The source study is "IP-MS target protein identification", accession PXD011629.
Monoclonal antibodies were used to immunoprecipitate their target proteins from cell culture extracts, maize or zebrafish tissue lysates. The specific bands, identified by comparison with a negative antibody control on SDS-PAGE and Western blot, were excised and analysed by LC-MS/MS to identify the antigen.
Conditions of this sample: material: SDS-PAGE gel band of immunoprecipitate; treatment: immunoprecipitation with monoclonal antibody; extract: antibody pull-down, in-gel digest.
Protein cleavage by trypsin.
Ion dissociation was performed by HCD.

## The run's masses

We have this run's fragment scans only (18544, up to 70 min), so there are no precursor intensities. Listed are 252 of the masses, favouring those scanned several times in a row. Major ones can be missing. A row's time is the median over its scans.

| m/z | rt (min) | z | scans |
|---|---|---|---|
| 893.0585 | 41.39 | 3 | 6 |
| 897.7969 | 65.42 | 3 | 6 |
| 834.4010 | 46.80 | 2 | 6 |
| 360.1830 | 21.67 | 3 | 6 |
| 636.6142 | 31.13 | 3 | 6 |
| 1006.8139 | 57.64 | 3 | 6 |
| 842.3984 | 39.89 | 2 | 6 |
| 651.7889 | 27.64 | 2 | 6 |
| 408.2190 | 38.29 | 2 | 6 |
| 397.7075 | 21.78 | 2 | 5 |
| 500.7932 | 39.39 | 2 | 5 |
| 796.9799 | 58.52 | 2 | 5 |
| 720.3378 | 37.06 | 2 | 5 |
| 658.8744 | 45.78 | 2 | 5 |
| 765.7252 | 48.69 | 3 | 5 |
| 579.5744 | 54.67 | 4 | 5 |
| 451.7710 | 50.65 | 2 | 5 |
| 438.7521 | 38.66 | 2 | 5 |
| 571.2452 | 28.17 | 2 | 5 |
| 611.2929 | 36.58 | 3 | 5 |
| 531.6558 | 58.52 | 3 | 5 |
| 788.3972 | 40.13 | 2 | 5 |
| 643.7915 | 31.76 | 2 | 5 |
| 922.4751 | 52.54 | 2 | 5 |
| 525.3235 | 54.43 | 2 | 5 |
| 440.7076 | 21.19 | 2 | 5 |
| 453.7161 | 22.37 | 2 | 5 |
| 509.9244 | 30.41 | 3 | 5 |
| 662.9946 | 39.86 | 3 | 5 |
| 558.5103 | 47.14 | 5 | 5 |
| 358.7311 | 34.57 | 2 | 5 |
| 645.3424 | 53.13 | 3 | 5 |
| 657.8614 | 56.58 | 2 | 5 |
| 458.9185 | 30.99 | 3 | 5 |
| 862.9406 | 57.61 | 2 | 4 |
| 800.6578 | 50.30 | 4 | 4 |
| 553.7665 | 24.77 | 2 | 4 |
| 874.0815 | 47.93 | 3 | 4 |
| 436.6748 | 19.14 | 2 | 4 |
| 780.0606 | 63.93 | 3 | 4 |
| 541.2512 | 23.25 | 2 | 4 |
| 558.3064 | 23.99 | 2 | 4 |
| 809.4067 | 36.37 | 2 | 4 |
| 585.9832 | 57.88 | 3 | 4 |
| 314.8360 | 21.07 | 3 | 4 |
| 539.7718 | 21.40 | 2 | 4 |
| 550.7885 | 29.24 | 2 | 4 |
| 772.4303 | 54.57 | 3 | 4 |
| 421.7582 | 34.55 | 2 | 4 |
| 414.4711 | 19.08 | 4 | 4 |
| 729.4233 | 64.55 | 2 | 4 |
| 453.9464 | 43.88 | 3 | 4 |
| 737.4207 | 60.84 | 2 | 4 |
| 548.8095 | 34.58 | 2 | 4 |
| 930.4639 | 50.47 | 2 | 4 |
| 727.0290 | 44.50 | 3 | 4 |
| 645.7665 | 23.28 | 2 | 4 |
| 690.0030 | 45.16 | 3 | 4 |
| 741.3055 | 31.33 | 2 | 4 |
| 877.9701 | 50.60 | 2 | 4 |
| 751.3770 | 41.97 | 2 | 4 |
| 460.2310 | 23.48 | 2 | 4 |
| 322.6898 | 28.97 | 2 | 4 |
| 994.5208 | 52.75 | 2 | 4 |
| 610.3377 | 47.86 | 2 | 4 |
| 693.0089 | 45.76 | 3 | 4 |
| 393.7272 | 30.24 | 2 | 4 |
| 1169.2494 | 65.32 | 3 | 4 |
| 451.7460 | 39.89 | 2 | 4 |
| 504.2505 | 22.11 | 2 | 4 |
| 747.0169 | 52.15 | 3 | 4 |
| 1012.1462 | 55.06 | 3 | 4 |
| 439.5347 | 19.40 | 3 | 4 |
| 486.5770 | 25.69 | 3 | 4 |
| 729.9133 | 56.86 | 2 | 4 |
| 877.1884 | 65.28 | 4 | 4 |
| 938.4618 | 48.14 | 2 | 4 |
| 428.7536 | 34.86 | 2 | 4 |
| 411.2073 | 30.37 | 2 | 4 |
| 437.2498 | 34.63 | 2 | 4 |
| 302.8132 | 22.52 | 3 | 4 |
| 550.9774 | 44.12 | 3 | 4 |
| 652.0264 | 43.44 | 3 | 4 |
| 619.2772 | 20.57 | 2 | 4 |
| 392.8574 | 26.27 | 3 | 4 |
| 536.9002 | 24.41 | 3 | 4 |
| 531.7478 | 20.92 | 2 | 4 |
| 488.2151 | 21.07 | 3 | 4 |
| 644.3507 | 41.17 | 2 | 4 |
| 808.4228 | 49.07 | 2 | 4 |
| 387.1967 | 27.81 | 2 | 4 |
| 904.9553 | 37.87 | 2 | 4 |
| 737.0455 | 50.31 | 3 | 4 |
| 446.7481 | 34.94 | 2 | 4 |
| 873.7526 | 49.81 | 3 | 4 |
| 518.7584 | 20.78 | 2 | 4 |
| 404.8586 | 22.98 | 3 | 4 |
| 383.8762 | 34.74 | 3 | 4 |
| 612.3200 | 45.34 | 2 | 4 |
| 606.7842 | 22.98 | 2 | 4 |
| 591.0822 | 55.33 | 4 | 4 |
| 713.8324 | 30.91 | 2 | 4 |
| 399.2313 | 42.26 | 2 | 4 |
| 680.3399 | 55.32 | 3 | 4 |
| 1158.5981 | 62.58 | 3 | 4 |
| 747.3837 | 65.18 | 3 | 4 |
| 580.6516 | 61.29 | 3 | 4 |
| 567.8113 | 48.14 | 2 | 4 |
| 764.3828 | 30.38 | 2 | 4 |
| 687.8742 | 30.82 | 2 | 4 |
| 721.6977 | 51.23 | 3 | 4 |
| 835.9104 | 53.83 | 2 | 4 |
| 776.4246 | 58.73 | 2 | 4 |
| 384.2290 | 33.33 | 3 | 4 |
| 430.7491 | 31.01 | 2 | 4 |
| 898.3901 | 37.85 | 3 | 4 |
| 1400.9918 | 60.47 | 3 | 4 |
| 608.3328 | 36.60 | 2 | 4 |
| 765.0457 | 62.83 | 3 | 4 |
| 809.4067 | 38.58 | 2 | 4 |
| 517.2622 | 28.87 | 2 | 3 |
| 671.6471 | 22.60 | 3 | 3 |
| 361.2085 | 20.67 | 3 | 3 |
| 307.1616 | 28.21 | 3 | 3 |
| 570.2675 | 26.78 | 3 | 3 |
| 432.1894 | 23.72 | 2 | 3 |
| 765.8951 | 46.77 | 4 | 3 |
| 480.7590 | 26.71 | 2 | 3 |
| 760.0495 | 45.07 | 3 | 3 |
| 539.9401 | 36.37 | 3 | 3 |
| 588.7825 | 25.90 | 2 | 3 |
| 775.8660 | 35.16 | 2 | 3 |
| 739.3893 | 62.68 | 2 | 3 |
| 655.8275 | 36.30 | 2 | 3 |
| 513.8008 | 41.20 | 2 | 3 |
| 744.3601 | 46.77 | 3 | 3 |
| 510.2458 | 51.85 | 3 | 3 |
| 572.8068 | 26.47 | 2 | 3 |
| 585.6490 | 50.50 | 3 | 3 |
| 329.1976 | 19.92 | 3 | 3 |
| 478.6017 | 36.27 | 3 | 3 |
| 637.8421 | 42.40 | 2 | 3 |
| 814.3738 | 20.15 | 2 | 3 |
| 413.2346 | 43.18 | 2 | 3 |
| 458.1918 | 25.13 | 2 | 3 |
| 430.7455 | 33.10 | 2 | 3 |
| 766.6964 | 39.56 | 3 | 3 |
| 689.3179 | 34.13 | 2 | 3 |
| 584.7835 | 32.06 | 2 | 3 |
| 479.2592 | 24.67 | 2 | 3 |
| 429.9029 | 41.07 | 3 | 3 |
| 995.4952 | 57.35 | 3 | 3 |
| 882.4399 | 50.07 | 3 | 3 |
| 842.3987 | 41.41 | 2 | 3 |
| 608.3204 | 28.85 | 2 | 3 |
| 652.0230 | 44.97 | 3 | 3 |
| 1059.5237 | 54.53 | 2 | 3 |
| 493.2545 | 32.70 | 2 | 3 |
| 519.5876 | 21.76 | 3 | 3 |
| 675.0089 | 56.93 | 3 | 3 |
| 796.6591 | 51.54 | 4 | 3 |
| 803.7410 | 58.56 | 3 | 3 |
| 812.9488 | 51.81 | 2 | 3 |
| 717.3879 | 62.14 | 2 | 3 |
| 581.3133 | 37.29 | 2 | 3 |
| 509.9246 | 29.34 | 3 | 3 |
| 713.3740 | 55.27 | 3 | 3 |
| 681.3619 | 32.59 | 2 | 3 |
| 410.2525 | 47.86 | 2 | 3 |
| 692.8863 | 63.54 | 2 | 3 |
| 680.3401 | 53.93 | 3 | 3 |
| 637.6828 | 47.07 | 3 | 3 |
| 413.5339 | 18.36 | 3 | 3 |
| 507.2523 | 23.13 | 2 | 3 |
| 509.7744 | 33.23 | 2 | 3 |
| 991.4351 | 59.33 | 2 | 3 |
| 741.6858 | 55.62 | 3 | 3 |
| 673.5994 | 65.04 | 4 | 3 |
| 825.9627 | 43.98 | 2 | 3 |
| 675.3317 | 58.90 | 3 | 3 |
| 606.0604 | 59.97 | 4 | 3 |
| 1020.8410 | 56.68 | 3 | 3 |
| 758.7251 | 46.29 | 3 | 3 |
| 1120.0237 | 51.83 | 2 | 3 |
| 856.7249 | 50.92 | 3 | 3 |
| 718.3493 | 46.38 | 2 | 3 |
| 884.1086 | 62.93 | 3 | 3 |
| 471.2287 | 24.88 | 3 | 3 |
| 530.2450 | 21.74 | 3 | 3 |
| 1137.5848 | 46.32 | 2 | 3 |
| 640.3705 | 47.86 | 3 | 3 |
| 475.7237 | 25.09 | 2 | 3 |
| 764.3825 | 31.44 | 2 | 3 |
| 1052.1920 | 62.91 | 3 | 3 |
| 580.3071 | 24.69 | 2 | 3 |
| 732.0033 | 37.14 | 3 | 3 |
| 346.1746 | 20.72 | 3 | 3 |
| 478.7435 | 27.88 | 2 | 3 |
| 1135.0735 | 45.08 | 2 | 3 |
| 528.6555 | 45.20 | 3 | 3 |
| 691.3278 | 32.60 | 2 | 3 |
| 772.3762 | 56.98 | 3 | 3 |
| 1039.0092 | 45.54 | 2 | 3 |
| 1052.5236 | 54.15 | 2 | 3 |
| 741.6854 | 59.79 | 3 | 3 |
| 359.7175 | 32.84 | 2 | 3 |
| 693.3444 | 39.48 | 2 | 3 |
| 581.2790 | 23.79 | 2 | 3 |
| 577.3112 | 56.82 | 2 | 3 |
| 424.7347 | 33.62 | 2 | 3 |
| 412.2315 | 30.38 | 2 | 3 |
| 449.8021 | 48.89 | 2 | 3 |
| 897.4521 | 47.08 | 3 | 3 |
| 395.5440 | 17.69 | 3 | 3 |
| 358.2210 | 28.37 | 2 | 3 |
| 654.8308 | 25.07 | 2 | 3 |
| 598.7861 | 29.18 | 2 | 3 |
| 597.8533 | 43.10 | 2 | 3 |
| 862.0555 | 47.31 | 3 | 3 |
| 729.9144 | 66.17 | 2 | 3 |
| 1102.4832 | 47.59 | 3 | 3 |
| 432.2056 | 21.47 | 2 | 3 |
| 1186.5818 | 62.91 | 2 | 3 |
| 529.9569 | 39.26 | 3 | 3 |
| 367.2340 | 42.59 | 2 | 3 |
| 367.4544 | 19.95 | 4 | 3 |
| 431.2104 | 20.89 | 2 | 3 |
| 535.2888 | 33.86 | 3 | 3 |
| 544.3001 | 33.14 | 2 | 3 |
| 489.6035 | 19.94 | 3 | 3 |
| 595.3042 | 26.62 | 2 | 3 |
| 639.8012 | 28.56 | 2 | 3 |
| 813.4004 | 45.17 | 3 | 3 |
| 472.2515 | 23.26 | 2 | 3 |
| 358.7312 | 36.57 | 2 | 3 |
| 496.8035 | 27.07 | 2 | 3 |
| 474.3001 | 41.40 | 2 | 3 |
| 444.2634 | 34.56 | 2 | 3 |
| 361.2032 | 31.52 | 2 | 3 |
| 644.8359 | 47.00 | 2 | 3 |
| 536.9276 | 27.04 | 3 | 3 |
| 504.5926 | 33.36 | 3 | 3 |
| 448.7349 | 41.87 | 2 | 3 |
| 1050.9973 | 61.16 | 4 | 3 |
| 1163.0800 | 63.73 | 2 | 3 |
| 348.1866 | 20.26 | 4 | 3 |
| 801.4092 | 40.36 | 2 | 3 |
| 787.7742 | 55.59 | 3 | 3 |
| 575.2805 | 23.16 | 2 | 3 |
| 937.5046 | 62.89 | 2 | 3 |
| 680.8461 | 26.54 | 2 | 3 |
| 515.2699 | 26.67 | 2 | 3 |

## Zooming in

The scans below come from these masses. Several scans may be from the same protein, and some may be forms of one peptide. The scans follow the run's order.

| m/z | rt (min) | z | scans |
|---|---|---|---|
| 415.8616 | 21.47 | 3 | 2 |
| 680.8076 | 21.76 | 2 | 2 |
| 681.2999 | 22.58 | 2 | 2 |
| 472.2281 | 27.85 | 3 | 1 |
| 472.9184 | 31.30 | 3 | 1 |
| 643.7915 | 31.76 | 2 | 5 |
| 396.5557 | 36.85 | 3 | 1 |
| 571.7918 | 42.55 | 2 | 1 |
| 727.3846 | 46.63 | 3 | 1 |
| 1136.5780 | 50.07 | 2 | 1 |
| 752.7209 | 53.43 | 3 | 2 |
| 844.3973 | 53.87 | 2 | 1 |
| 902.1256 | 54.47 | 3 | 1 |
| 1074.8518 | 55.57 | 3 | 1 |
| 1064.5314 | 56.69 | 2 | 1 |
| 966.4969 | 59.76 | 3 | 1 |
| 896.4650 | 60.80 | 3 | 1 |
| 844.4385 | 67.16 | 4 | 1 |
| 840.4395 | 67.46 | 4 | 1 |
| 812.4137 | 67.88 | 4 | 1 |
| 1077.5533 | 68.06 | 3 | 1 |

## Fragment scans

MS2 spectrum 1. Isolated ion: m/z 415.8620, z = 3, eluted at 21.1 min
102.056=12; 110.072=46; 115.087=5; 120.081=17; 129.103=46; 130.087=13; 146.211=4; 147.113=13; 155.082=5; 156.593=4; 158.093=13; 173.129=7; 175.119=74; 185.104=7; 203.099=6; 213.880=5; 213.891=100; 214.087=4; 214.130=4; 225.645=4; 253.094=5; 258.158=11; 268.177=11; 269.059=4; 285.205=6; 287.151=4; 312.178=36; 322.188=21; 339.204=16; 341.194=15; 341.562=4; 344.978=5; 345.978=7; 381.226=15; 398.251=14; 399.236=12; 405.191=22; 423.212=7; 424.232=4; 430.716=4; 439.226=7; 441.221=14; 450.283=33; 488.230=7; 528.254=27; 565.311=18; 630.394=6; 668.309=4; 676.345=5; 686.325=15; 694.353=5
Fragment ions:
y1 147.113
y3 450.283
y3^2 225.645
y4 565.311
y5 694.353
b2 258.158
b3 405.191
b3^2 203.099
y1-H2O 129.103
y1-NH3 130.087
y2-H2O 285.205
y5-H2O 676.345
b3-CH4SO 341.194
b4-CH4SO 488.230
immonium E 102.056
immonium F 120.081
Peptide: RTM[Oxidation]M[Oxidation]EDFRK
P(correct): 0.99

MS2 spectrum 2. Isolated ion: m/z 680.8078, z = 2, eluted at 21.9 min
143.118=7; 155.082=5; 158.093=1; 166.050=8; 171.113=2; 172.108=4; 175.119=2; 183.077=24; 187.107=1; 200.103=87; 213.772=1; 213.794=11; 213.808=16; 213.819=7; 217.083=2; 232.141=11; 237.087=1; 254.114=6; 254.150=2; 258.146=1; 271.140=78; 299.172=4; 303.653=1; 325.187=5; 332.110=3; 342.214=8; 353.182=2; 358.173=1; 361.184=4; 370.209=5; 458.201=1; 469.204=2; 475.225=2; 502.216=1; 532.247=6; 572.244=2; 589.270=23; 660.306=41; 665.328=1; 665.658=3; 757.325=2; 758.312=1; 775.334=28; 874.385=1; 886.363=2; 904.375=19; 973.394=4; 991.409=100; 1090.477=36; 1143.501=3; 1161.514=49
Fragment ions:
y1 175.119
y2 232.141
y3 361.184
y4 475.225
y5 532.247
y6 589.270
y7 660.306
y8 775.334
y9 904.375
y10 991.409
y11 1090.477
y12 1161.514
b2 200.103
b3 271.140
b4 370.209
y1-NH3 158.093
y4-NH3 458.201
y6-NH3 572.244
y8-H2O 757.325
y8-NH3 758.312
y9-H2O 886.363
y10-H2O 973.394
y12-H2O 1143.501
b2-NH3 183.077
b3-NH3 254.114
b4-NH3 353.182
a2 172.108
a4 342.214
int. AV-CO 143.118
int. AV 171.113
int. VS 187.107
int. SE 217.083
int. AVS 258.146
int. QAV 299.172
int. SED 332.110
Peptide: AQAVSEDAGGNEGR
P(correct): 0.99

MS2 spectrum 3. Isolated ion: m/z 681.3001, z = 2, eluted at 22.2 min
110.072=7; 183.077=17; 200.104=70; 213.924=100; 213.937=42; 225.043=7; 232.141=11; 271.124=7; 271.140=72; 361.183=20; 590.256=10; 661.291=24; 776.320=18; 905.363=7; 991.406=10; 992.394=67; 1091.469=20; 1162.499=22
Against scan 2, the neutral mass is about 0.98 Da heavier. Shared peaks include scan 2's b2, b3, y2 and y3. Moved by the same mass: scan 2's y6 to 590.256, y7 to 661.291, y8 to 776.320, y9 to 905.363, y10 to 992.394.
Fragment ions:
y2 232.141
y3 361.183
y6 590.256
y7 661.291
y8 776.320
y9 905.363
y10 992.394
y11 1091.469
y12 1162.499
b2 200.104
b3 271.140
b2-NH3 183.077
Peptide: AQAVSEDAGGN[Deamidated]EGR
P(correct): 0.98

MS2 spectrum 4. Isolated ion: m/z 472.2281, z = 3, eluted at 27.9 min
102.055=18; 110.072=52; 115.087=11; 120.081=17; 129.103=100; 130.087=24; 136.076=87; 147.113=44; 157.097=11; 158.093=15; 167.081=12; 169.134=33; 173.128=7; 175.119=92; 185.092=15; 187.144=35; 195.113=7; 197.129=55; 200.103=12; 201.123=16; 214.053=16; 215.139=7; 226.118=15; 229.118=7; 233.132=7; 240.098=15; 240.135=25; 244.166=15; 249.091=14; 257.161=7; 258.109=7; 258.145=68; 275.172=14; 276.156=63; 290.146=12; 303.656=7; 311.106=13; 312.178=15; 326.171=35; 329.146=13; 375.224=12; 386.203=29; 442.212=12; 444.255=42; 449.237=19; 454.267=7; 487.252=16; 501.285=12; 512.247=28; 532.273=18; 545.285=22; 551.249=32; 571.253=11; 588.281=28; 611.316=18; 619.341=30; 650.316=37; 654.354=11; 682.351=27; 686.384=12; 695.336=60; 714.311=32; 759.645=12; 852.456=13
Fragment ions:
y1 147.113
y2 275.172
y4 551.249
y5 714.311
b5 588.281
y1-H2O 129.103
y1-NH3 130.087
y2-H2O 257.161
y2-NH3 258.145
y3-H2O 386.203
y4-CH4SO 487.252
y5-CH4SO 650.316
b4-NH3 442.212
b5-NH3 571.253
int. AQE 329.146
immonium E 102.055
immonium Y 136.076
Peptide: KMAQELYM[Oxidation]EQK
P(correct): 0.99

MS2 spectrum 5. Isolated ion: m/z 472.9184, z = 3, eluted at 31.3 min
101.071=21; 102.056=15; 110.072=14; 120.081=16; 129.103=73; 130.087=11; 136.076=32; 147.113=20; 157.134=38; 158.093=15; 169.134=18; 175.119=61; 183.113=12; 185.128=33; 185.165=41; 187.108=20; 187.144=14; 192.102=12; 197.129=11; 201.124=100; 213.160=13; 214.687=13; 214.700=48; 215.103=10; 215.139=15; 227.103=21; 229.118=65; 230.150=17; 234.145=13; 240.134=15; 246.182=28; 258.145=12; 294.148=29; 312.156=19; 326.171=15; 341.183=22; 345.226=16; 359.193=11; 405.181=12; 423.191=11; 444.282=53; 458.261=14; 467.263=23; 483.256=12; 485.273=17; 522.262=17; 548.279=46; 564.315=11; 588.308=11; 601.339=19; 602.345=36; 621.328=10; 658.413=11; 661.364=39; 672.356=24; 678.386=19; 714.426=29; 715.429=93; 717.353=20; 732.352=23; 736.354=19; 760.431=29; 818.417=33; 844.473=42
Fragment ions:
y1 147.113
y2 294.148
y3 423.191
y4 522.262
y5 621.328
y6 736.354
b2 258.145
b4 485.273
y1-H2O 129.103
y1-NH3 130.087
y3-CH4SO 359.193
y3-H2O 405.181
y4-CH4SO 458.261
y6-CH4SO 672.356
b2-H2O 240.134
b4-H2O 467.263
b5-H2O 564.315
a1 102.056
a2 230.150
immonium Q 101.071
Peptide: EKQVPVDVVEM[Oxidation]K
P(correct): 0.90

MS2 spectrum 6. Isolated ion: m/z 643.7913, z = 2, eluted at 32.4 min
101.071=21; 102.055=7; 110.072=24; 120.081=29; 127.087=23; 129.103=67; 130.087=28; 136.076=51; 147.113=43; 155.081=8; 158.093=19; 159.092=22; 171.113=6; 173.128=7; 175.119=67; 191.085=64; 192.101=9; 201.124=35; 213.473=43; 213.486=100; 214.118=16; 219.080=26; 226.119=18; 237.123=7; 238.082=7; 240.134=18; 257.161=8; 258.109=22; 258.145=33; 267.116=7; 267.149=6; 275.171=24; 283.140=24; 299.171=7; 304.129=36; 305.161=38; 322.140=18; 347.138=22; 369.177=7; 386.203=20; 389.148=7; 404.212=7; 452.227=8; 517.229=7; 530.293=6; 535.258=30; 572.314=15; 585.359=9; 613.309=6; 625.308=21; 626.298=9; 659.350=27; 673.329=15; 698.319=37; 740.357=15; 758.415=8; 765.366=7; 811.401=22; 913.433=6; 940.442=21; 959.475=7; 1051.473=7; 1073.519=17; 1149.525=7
Fragment ions:
y1 147.113
y2 275.171
y3 404.212
y4 535.258
y5 698.319
y6 811.401
y7 940.442
b2 219.080
b3 347.138
y1-H2O 129.103
y1-NH3 130.087
y2-H2O 257.161
y2-NH3 258.145
y3-H2O 386.203
y8-NH3 1051.473
b2-CH4SO 155.081
b3-CH4SO 283.140
a2 191.085
int. MEQ 389.148
immonium Q 101.071
immonium E 102.055
immonium Y 136.076
Peptide: M[Oxidation]AQELYMEQK
P(correct): 0.99

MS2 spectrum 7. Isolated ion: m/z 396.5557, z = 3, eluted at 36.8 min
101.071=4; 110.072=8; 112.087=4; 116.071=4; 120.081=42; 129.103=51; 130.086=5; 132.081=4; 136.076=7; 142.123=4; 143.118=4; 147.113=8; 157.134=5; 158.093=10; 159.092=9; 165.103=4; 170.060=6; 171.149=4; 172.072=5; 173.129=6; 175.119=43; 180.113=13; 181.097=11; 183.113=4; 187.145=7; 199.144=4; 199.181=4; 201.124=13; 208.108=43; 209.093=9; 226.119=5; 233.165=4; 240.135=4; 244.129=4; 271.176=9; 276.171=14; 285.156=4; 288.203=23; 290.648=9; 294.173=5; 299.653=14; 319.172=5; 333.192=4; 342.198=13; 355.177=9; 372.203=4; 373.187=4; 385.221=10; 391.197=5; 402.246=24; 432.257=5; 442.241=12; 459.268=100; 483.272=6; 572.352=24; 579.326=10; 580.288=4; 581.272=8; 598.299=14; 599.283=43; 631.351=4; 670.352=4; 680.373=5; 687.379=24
Fragment ions:
y1 175.119
y2 288.203
y3 402.246
y4 459.268
y5 572.352
y6 687.379
b2 226.119
b3 373.187
y1-NH3 158.093
y2-NH3 271.176
y3-NH3 385.221
y4-NH3 442.241
y6-NH3 670.352
b2-H2O 208.108
b2-NH3 209.093
b3-H2O 355.177
b4-H2O 483.272
b5-H2O 598.299
b5-NH3 599.283
b5-H2O^2 299.653
a1 101.071
int. GN 172.072
int. KD 244.129
int. FK 276.171
int. LGN 285.156
int. FKD 391.197
immonium R-NH3 112.087
immonium F 120.081
Peptide: QPFKDLGNLR
P(correct): 0.99

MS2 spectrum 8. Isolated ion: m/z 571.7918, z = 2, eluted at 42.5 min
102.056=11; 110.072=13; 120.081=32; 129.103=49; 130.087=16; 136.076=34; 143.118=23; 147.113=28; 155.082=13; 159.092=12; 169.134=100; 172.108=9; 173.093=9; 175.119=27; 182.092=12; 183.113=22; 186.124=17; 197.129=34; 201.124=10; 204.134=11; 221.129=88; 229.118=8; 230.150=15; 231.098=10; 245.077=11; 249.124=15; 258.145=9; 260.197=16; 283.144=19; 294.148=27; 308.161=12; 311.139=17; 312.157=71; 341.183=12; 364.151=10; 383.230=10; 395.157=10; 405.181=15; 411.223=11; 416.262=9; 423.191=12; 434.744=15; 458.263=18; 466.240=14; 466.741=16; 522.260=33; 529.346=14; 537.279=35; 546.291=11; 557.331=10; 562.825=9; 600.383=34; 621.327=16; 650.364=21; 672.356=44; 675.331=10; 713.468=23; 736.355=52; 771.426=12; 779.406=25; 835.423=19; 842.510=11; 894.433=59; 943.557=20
Against scan 5, this peptide measures about 274.16 Da lighter. The peaks in common include that scan's y1, y2, y3 and y6.
Fragment ions:
y1 147.113
y2 294.148
y3 423.191
y6 736.355
y7 835.423
y8^2 466.741
b3 308.161
b5 522.260
b6 621.327
y1-H2O 129.103
y1-NH3 130.087
y2-CH4SO 230.150
y3-H2O 405.181
y4-CH4SO 458.263
y5-CH4SO 557.331
y6-CH4SO 672.356
y7-CH4SO 771.426
y8-CH4SO^2 434.744
a2 183.113
immonium E 102.056
Peptide: [Gln->pyro-Glu]-QVPVDVVEM[Oxidation]K
P(correct): 0.99

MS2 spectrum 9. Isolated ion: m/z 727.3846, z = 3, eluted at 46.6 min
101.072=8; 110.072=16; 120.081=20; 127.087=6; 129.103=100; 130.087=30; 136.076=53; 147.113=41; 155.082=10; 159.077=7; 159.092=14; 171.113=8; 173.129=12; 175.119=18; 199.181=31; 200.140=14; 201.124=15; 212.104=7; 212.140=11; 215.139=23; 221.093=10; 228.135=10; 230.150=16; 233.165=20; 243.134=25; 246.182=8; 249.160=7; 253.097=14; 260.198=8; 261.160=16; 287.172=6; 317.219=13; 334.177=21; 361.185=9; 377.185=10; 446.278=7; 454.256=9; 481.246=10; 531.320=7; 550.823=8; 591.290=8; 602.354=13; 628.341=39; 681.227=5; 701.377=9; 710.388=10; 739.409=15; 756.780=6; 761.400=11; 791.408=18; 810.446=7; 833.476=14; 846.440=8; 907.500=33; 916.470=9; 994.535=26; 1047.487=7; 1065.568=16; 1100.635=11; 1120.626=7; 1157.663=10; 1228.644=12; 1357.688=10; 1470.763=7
Fragment ions:
y1 147.113
y2 246.182
y3 317.219
y5 531.320
y6 602.354
y7 739.409
y8 810.446
y9 907.500
y9^2 454.256
y10 994.535
y11 1065.568
y12 1228.644
y13 1357.688
y14 1470.763
b2 230.150
b3 287.172
b6 710.388
y1-H2O 129.103
y1-NH3 130.087
b2-H2O 212.140
int. GYI 334.177
int. GYIF 481.246
int. PAHAVD 591.290
immonium H 110.072
immonium F 120.081
immonium Y 136.076
Peptide: TKGYIFLEYASPAHAVDAVK
P(correct): 0.99

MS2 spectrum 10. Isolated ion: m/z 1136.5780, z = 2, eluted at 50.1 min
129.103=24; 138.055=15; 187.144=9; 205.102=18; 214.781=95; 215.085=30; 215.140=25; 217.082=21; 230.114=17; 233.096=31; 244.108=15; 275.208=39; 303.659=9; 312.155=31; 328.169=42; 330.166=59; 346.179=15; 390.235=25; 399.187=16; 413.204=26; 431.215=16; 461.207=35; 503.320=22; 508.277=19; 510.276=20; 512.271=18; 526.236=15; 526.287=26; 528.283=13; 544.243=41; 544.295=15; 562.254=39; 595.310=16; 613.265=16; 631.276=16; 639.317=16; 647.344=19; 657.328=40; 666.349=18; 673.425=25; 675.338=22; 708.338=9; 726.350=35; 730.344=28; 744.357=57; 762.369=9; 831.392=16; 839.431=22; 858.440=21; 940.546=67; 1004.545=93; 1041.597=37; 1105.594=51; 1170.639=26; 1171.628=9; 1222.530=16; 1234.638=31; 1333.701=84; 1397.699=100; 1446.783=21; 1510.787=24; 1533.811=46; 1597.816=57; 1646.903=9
Fragment ions:
y2 275.208
y3 390.235
y4 503.320
y6 673.425
y9 1004.545
y10 1105.594
y11 1234.638
y12 1397.699
y13 1510.787
y14 1597.816
b2 233.096
b3 346.179
b4 461.207
b5 562.254
b6 675.338
b7 762.369
y1-H2O 129.103
y9-CH4SO 940.546
y10-CH4SO 1041.597
y10-H2O^2 544.295
y11-CH4SO 1170.639
y12-CH4SO 1333.701
y13-CH4SO 1446.783
y14-CH4SO 1533.811
y15-CH4SO 1646.903
b2-H2O 215.085
b3-H2O 328.169
b5-H2O 544.243
b6-H2O 657.328
b7-H2O 744.357
a2 205.102
a6 647.344
int. TL-CO 187.144
int. TL 215.140
int. DT 217.082
int. TLD-H2O 312.155
int. TLD 330.166
int. TLDT 431.215
Peptide: MTLDTLSIYETPSM[Oxidation]GLLDKK
P(correct): 0.99

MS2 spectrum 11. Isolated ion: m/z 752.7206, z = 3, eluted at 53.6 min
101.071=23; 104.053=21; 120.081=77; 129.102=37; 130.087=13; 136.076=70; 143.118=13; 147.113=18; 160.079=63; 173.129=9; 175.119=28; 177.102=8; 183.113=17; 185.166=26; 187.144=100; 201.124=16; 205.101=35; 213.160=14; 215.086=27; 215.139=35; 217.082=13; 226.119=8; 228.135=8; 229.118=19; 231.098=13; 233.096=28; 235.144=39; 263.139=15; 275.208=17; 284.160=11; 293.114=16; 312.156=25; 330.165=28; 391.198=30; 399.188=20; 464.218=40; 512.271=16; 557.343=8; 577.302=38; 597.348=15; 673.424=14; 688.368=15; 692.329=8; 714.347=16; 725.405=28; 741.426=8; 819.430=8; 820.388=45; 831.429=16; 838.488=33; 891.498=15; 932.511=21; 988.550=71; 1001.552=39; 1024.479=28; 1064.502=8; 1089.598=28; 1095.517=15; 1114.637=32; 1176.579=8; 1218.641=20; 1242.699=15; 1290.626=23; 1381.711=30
Relative to scan 10, the neutral mass is about 16.00 Da lighter. The peaks in common include that scan's b2, y2 and y6. Shifted by that mass: scan 10's y9 to 988.550, y10 to 1089.598, y11 to 1218.641, y12 to 1381.711.
Fragment ions:
y1 147.113
y2 275.208
y6 673.424
y8 891.498
y9 988.550
y10 1089.598
y11 1218.641
y12 1381.711
b2 233.096
y1-H2O 129.102
y1-NH3 130.087
b2-H2O 215.086
a2 205.101
int. TLD-H2O 312.156
int. TLD 330.165
immonium M 104.053
immonium Y 136.076
Peptide: MTLDTLSIYETPSMGLLDKK
P(correct): 0.90

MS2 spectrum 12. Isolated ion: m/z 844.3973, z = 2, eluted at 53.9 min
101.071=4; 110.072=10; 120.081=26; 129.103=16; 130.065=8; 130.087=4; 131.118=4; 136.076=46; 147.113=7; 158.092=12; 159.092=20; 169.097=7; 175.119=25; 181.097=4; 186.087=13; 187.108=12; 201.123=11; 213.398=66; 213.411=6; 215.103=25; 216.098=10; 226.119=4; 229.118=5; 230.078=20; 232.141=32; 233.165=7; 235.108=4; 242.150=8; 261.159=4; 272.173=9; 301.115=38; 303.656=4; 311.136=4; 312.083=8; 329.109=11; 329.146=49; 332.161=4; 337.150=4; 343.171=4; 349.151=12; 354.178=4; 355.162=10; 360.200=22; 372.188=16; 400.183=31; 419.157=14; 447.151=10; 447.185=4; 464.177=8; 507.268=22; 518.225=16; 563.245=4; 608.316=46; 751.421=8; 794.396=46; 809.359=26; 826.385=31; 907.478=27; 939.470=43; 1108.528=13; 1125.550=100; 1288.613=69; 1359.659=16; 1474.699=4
Fragment ions:
y1 175.119
y2 232.141
y3 360.200
y4 507.268
y5 608.316
y6 826.385
y7 939.470
y8 1125.550
y9 1288.613
y10 1359.659
b2 215.103
b3 329.146
b4 400.183
b5 563.245
y1-NH3 158.092
y3-NH3 343.171
y6-NH3 809.359
y8-NH3 1108.528
b3-H2O 311.136
a2 187.108
a4 372.188
int. NA 186.087
int. DN 230.078
int. AY 235.108
int. DNA 301.115
int. LW[Dioxidation] 332.161
int. NAY 349.151
int. DNAY 464.177
immonium Q 101.071
immonium F 120.081
immonium Y 136.076
immonium W 159.092
Peptide: VDNAYWLW[Dioxidation]TFQGR
P(correct): 0.75
Alternative assignments: VDNAYW[Dioxidation]LWTFQGR, probability 0.15
The fragments leave the site open.

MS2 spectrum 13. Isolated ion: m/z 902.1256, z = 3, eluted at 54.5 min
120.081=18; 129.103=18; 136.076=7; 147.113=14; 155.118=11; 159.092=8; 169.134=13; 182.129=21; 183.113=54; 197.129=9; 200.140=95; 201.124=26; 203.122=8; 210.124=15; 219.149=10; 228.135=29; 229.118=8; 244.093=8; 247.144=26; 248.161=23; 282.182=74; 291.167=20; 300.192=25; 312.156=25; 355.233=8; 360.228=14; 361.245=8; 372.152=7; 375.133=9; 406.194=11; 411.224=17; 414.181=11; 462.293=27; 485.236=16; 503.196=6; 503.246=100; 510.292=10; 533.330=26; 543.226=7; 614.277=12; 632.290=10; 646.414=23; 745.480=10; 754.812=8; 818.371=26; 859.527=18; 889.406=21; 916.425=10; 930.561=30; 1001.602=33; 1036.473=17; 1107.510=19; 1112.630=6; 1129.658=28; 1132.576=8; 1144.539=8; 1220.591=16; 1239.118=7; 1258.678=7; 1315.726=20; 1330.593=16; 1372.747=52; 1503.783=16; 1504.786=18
Fragment ions:
y1 147.113
y3 291.167
y4 406.194
y5 503.246
y6 632.290
y7 818.371
y8 889.406
y9 1036.473
y10 1107.510
y11 1220.591
y22^2 1239.118
b2 228.135
y1-H2O 129.103
y5-H2O 485.236
y6-H2O 614.277
b2-H2O 210.124
a2 200.140
int. PVD 312.156
int. VPVD 411.224
int. PVDVV 510.292
immonium F 120.081
immonium W 159.092
Peptide: QVPVDVVEM[Oxidation]KETIIAFAWEPN[Deamidated]GSK
P(correct): 0.85
Alternative assignments: none of these, probability 0.15

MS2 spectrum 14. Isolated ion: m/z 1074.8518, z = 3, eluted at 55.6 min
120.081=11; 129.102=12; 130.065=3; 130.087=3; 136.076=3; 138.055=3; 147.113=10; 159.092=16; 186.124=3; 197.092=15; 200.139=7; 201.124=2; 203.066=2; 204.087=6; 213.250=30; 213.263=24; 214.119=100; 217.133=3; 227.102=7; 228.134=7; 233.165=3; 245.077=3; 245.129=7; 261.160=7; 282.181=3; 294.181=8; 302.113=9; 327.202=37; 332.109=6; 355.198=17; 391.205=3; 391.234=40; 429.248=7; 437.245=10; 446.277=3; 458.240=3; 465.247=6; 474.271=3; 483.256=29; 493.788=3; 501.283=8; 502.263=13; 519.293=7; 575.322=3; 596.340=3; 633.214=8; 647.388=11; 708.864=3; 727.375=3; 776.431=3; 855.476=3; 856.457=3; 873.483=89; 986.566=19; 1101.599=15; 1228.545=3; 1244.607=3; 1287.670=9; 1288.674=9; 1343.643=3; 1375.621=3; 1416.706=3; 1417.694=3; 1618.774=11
Fragment ions:
y1 147.113
y2 294.181
y3 391.234
y4 519.293
y5 647.388
y6 776.431
y7 873.483
y7^2 437.245
y8 986.566
y8^2 493.788
y9 1101.599
y10 1287.670
y11 1416.706
y11^2 708.864
y13 1618.774
b2 214.119
b3 327.202
b4 474.271
b5 575.322
y1-H2O 129.102
y1-NH3 130.087
y4-H2O 501.283
y4-NH3 502.263
y7-H2O 855.476
y7-NH3 856.457
b2-NH3 197.092
a2 186.124
a4 446.277
int. NL-CO 200.139
int. IS 201.124
int. SD 203.066
int. PF-CO 217.133
int. PE 227.102
int. NL 228.134
int. LF-CO 233.165
int. DE 245.077
int. PF 245.129
int. LF 261.160
int. WD 302.113
int. SDE 332.109
int. PEK 355.198
int. PEKQ 483.256
int. PEKQPF 727.375
immonium F 120.081
immonium Y 136.076
immonium W 159.092
y10 iso1 1288.674
Peptide: VNLFTDFDKYM[Oxidation]TISDEWDIPEKQPFK
P(correct): 0.99

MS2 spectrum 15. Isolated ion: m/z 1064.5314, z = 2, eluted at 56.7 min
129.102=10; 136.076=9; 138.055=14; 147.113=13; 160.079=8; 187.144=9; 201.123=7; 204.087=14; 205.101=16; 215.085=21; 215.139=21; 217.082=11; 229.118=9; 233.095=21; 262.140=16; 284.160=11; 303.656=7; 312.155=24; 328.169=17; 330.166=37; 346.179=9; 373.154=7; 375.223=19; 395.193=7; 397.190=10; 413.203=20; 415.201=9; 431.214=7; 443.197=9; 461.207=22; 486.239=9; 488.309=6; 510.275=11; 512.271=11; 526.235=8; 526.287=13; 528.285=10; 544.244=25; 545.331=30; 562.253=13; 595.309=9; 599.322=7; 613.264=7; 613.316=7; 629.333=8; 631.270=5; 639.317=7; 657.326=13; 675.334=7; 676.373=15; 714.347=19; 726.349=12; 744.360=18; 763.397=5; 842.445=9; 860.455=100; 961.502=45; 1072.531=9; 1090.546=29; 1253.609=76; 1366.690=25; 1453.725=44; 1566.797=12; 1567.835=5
Relative to scan 11, the neutral mass is about 128.09 Da lighter. Shared peaks include scan 11's b2 and y1. Shifted by that mass: that scan's y6 to 545.331 (y5 here), y8 to 763.397 (y7 here), y9 to 860.455 (y8 here), y10 to 961.502 (y9 here), y11 to 1090.546 (y10 here).
Fragment ions:
y1 147.113
y2 262.140
y3 375.223
y4 488.309
y5 545.331
y6 676.373
y7 763.397
y8 860.455
y9 961.502
y10 1090.546
y11 1253.609
y12 1366.690
y13 1453.725
y14 1566.797
b2 233.095
b3 346.179
b4 461.207
b5 562.253
b6 675.334
y1-H2O 129.102
y8-H2O 842.445
y10-H2O 1072.531
b2-H2O 215.085
b3-H2O 328.169
b4-H2O 443.197
b5-H2O 544.244
b6-H2O 657.326
b7-H2O 744.360
a2 205.101
int. TL-CO 187.144
int. LS 201.123
int. TL 215.139
int. DT 217.082
int. LD 229.118
int. TLD-H2O 312.155
int. TLD 330.166
int. PSMG 373.154
int. TLDT 431.214
int. PSMGL 486.239
int. PSMGLL 599.322
immonium Y 136.076
Peptide: MTLDTLSIYETPSMGLLDK
P(correct): 0.99

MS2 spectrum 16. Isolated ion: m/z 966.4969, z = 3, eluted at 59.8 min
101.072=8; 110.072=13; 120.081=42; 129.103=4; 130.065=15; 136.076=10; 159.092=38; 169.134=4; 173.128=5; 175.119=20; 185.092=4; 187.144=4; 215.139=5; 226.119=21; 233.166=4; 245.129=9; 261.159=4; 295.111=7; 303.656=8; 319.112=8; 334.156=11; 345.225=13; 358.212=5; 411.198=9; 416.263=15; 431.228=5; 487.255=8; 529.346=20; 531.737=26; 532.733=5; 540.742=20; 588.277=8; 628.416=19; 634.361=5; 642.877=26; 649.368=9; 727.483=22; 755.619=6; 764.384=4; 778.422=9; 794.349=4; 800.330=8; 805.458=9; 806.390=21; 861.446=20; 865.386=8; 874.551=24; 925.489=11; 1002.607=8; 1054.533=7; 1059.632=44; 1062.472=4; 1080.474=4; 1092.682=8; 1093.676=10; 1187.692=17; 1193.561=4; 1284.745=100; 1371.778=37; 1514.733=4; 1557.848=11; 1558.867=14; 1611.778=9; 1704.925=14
Fragment ions:
y1 175.119
y3 345.225
y4 416.263
y5 529.346
y6 628.416
y7 727.483
y8 874.551
y9 1002.607
y10 1059.632
y11 1187.692
y12 1284.745
y12^2 642.877
y13 1371.778
y14 1557.848
y15 1704.925
b2 295.111
b6 794.349
b7 865.386
b9 1080.474
b9^2 540.742
b10 1193.561
y12-NH3^2 634.361
b9-H2O 1062.472
b9-H2O^2 531.737
b10-H2O^2 588.277
int. SP 185.092
int. TI-CO 187.144
int. TI 215.139
int. PQ 226.119
int. IF-CO 233.166
int. IF 261.159
int. FW 334.156
int. PQGQ 411.198
immonium Q 101.072
immonium F 120.081
immonium W 159.092
Peptide: M[Oxidation]FDKQQANTIFWSPQGQFVVLAGLR
P(correct): 0.99

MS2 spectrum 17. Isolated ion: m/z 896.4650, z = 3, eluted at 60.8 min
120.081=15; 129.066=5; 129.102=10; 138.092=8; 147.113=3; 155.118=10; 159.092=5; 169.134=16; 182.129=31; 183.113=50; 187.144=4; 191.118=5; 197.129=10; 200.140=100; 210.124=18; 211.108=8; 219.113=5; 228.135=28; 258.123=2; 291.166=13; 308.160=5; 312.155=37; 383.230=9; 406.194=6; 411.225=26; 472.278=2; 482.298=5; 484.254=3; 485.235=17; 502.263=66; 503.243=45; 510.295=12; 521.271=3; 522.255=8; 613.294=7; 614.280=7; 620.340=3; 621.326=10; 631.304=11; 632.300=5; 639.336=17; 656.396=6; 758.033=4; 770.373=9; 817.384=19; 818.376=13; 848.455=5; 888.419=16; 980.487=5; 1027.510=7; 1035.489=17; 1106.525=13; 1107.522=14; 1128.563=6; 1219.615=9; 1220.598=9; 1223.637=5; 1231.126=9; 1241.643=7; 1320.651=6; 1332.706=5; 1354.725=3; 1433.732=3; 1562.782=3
Against scan 13, this peptide measures about 16.98 Da lighter. Shared peaks include scan 13's b2, y1 and y3.
Fragment ions:
y1 147.113
y3 291.166
y5 502.263
y6 631.304
y7 817.384
y8 888.419
y9 1035.489
y10 1106.525
y11 1219.615
y12 1332.706
y13 1433.732
y14 1562.782
b2 228.135
y1-H2O 129.102
y5-H2O 484.254
y5-NH3 485.235
y6-H2O 613.294
y6-NH3 614.280
b2-H2O 210.124
b2-NH3 211.108
b3-NH3 308.160
b5-H2O 521.271
b5-NH3 522.255
b6-H2O 620.340
b6-NH3 621.326
b8-H2O 848.455
a2 200.140
int. VP-CO 169.134
int. AF-CO 191.118
int. VP 197.129
int. AF 219.113
int. AW 258.123
int. PVD 312.155
int. VPVD 411.225
int. KETI 472.278
int. PVDVV 510.295
int. PVDVVE 639.336
immonium F 120.081
immonium W 159.092
y10 iso1 1107.522
Peptide: QVPVDVVEMKETIIAFAWEPNGSK
P(correct): 0.99

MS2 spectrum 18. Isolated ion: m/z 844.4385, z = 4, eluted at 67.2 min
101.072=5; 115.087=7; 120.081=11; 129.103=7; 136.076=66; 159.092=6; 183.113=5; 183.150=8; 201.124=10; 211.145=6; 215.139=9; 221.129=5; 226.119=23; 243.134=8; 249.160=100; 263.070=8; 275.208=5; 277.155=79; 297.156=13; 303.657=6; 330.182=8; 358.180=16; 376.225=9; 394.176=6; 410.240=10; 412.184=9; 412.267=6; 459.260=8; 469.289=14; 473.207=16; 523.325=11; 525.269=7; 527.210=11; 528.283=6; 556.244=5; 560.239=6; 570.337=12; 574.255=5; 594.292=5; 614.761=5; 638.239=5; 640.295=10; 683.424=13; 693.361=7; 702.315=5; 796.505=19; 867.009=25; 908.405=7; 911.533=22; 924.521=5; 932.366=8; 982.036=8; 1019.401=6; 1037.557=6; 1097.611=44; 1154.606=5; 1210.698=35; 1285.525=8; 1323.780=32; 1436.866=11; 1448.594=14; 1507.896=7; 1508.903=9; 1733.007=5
Fragment ions:
y2 275.208
y3 412.267
y4 469.289
y5 570.337
y6 683.424
y7 796.505
y8 911.533
y9 1097.611
y10 1210.698
y11 1323.780
y12 1436.866
y13 1507.896
y15 1733.007
y15^2 867.009
y16^2 924.521
y17^2 982.036
b2 277.155
b3 376.225
y1-H2O 129.103
y18-NH3^2 1037.557
b4-H2O 459.260
b6-H2O 693.361
a2 249.160
int. VT-H2O 183.113
int. PL-CO 183.150
int. VT 201.124
int. PL 211.145
int. LT 215.139
int. PQ 226.119
int. M[Oxidation]D 263.070
int. PQA 297.156
int. PLM[Oxidation] 358.180
int. PQAI 410.240
int. DPQA 412.184
int. PLM[Oxidation]D 473.207
int. PQAII 523.325
int. IIWD 528.283
int. PLM[Oxidation]DT 574.255
int. PLM[Oxidation]DTQ 702.315
immonium Q 101.072
immonium F 120.081
immonium Y 136.076
immonium W 159.092
y13 iso1 1508.903
Peptide: YLVTFSPLM[Oxidation]DTQDDPQAIIIWDILTGHKK
P(correct): 0.99

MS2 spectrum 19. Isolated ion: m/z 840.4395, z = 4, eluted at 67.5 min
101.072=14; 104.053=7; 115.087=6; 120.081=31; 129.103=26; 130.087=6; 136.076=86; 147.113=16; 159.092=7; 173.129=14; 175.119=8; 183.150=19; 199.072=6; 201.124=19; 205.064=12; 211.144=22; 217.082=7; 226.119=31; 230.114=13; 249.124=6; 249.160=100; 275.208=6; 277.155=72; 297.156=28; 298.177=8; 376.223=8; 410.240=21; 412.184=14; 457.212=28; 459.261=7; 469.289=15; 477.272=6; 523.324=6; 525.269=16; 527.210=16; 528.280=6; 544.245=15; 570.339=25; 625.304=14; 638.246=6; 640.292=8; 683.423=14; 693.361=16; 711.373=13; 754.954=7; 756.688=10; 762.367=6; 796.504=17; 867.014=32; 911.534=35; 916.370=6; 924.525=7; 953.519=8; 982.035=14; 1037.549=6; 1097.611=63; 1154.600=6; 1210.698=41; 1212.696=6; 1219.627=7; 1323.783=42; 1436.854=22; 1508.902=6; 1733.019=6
Compared with scan 18, this peptide measures about 16.00 Da lighter. Shared peaks include scan 18's y9, y10, y11, y12, y15, y15^2, y16^2 and y17^2.
Fragment ions:
y1 147.113
y2 275.208
y4 469.289
y5 570.339
y6 683.423
y7 796.504
y8 911.534
y9 1097.611
y10 1210.698
y11 1323.783
y12 1436.854
y15 1733.019
y15^2 867.014
y16^2 924.525
y17^2 982.035
y21^2 1219.627
b2 277.155
b3 376.223
b4 477.272
b6 711.373
y1-H2O 129.103
y1-NH3 130.087
y18-NH3^2 1037.549
b4-H2O 459.261
b6-H2O 693.361
a2 249.160
int. VT-CO 173.129
int. PL-CO 183.150
int. DT-H2O 199.072
int. VT 201.124
int. PL 211.144
int. DT 217.082
int. PQ 226.119
int. TQ 230.114
int. TF 249.124
int. PQA 297.156
int. SPL 298.177
int. PQAI 410.240
int. DPQA 412.184
int. PLMD 457.212
int. PQAII 523.324
int. IIWD 528.280
immonium Q 101.072
immonium M 104.053
immonium F 120.081
immonium Y 136.076
immonium W 159.092
Peptide: YLVTFSPLMDTQDDPQAIIIWDILTGHKK
P(correct): 0.99

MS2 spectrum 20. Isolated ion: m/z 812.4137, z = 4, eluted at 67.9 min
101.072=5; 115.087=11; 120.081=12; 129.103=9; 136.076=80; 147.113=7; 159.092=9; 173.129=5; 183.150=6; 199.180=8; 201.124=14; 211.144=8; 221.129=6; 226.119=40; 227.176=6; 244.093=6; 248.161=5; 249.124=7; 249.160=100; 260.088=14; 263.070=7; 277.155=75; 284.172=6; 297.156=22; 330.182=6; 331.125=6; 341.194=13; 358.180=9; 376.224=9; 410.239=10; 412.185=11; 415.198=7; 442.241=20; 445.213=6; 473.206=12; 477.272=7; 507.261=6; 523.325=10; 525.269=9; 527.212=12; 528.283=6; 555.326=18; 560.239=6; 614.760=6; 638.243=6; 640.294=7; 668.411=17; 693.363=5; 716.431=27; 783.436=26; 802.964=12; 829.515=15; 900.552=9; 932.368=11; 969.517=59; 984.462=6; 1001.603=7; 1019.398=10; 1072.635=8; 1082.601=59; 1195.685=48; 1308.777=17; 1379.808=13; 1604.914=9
Relative to scan 18, the neutral mass is about 128.10 Da lighter. Shared peaks include scan 18's b2 and b3. Shifted by that mass: scan 18's y2 to 147.113 (y1 here), y3 to 284.172 (y2 here), y4 to 341.194 (y3 here), y5 to 442.241 (y4 here), y6 to 555.326 (y5 here).
Fragment ions:
y1 147.113
y2 284.172
y3 341.194
y4 442.241
y5 555.326
y6 668.411
y7 783.436
y8 969.517
y9 1082.601
y10 1195.685
y11 1308.777
y12 1379.808
y14 1604.914
y14^2 802.964
b2 277.155
b3 376.224
b4 477.272
y1-H2O 129.103
b6-H2O 693.363
a2 249.160
int. VT-CO 173.129
int. PL-CO 183.150
int. II-CO 199.180
int. VT 201.124
int. PL 211.144
int. TF-CO 221.129
int. PQ 226.119
int. II 227.176
int. QD 244.093
int. TF 249.124
int. M[Oxidation]D 263.070
int. PQA 297.156
int. PLM[Oxidation] 358.180
int. PQAI 410.239
int. DPQA 412.185
int. IWD 415.198
int. SPLM[Oxidation] 445.213
int. PLM[Oxidation]D 473.206
int. PQAII 523.325
int. IIWD 528.283
immonium Q 101.072
immonium F 120.081
immonium Y 136.076
immonium W 159.092
Peptide: YLVTFSPLM[Oxidation]DTQDDPQAIIIWDILTGHK
P(correct): 0.99

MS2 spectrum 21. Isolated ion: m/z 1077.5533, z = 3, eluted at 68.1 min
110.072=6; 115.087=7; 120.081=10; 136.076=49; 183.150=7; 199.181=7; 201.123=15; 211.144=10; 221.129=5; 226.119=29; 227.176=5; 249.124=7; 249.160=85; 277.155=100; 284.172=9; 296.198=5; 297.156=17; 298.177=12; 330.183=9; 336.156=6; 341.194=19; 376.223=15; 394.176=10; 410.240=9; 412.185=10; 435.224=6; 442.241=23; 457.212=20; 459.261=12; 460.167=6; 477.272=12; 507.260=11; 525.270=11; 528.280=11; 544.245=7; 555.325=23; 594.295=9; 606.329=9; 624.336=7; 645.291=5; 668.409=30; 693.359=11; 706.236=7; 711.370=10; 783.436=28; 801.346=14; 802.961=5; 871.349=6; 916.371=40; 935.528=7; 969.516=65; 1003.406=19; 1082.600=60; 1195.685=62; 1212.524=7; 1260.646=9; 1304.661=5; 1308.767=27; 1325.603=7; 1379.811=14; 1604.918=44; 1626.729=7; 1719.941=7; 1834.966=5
Relative to scan 20, this peptide measures about 15.99 Da lighter. The peaks in common include scan 20's y7, y8, y9, y10, y11, y12, y14 and y14^2.
Fragment ions:
y2 284.172
y3 341.194
y4 442.241
y5 555.325
y6 668.409
y7 783.436
y8 969.516
y9 1082.600
y10 1195.685
y11 1308.767
y12 1379.811
y14 1604.918
y14^2 802.961
y15 1719.941
y16 1834.966
y22^2 1260.646
b2 277.155
b3 376.223
b4 477.272
b5 624.336
b6 711.370
b14 1626.729
b4-H2O 459.261
b5-H2O 606.329
b6-H2O 693.359
a2 249.160
int. PL-CO 183.150
int. II-CO 199.181
int. VT 201.123
int. PL 211.144
int. TF-CO 221.129
int. PQ 226.119
int. II 227.176
int. TF 249.124
int. PQA 297.156
int. SPL 298.177
int. TFS 336.156
int. PQAI 410.240
int. DPQA 412.185
int. VTFS 435.224
int. PLMD 457.212
int. DTQD 460.167
int. IIWD 528.280
immonium H 110.072
immonium F 120.081
immonium Y 136.076
Peptide: YLVTFSPLMDTQDDPQAIIIWDILTGHK
P(correct): 0.99

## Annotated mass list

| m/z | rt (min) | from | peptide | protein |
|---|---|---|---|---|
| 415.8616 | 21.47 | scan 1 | RTM[Oxidation]M[Oxidation]EDFRK | EIF3B |
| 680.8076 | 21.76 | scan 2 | AQAVSEDAGGNEGR | EIF3B |
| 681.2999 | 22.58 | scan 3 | AQAVSEDAGGN[Deamidated]EGR | EIF3B |
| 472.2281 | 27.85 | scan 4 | KMAQELYM[Oxidation]EQK | EIF3B |
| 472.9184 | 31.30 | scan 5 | EKQVPVDVVEM[Oxidation]K | EIF3B |
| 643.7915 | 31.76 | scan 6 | M[Oxidation]AQELYMEQK | EIF3B |
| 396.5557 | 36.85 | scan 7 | QPFKDLGNLR | EIF3B |
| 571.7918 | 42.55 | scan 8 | [Gln->pyro-Glu]-QVPVDVVEM[Oxidation]K | EIF3B |
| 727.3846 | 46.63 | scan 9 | TKGYIFLEYASPAHAVDAVK | EIF3B |
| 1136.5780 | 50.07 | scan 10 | MTLDTLSIYETPSM[Oxidation]GLLDKK | EIF3B |
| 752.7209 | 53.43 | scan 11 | MTLDTLSIYETPSMGLLDKK | EIF3B |
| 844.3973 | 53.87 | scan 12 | VDNAYWLW[Dioxidation]TFQGR (site uncertain) | EIF3B |
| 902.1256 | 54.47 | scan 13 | QVPVDVVEM[Oxidation]KETIIAFAWEPN[Deamidated]GSK | EIF3B |
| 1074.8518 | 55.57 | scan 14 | VNLFTDFDKYM[Oxidation]TISDEWDIPEKQPFK | EIF3B |
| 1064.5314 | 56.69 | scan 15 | MTLDTLSIYETPSMGLLDK | EIF3B |
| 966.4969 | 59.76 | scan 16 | M[Oxidation]FDKQQANTIFWSPQGQFVVLAGLR | EIF3B |
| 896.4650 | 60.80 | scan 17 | QVPVDVVEMKETIIAFAWEPNGSK | EIF3B |
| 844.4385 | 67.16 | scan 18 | YLVTFSPLM[Oxidation]DTQDDPQAIIIWDILTGHKK | EIF3B |
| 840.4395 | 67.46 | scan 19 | YLVTFSPLMDTQDDPQAIIIWDILTGHKK | EIF3B |
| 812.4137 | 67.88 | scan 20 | YLVTFSPLM[Oxidation]DTQDDPQAIIIWDILTGHK | EIF3B |
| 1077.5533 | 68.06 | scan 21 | YLVTFSPLMDTQDDPQAIIIWDILTGHK | EIF3B |

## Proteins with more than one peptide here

- Scans 1, 2, 3, 4, 5, 6, 7, 8, 9, 10, 11, 12, 13, 14, 15, 16, 17, 18, 19, 20 and 21: 16 peptides of Eukaryotic translation initiation factor 3 subunit B (EIF3B, P55884, Homo sapiens). These scans cover residues 121-134, 229-248, 263-294, 387-415, 441-460, 551-576, 605-629, 677-689, 751-759 and 762-772 of its 814 residues.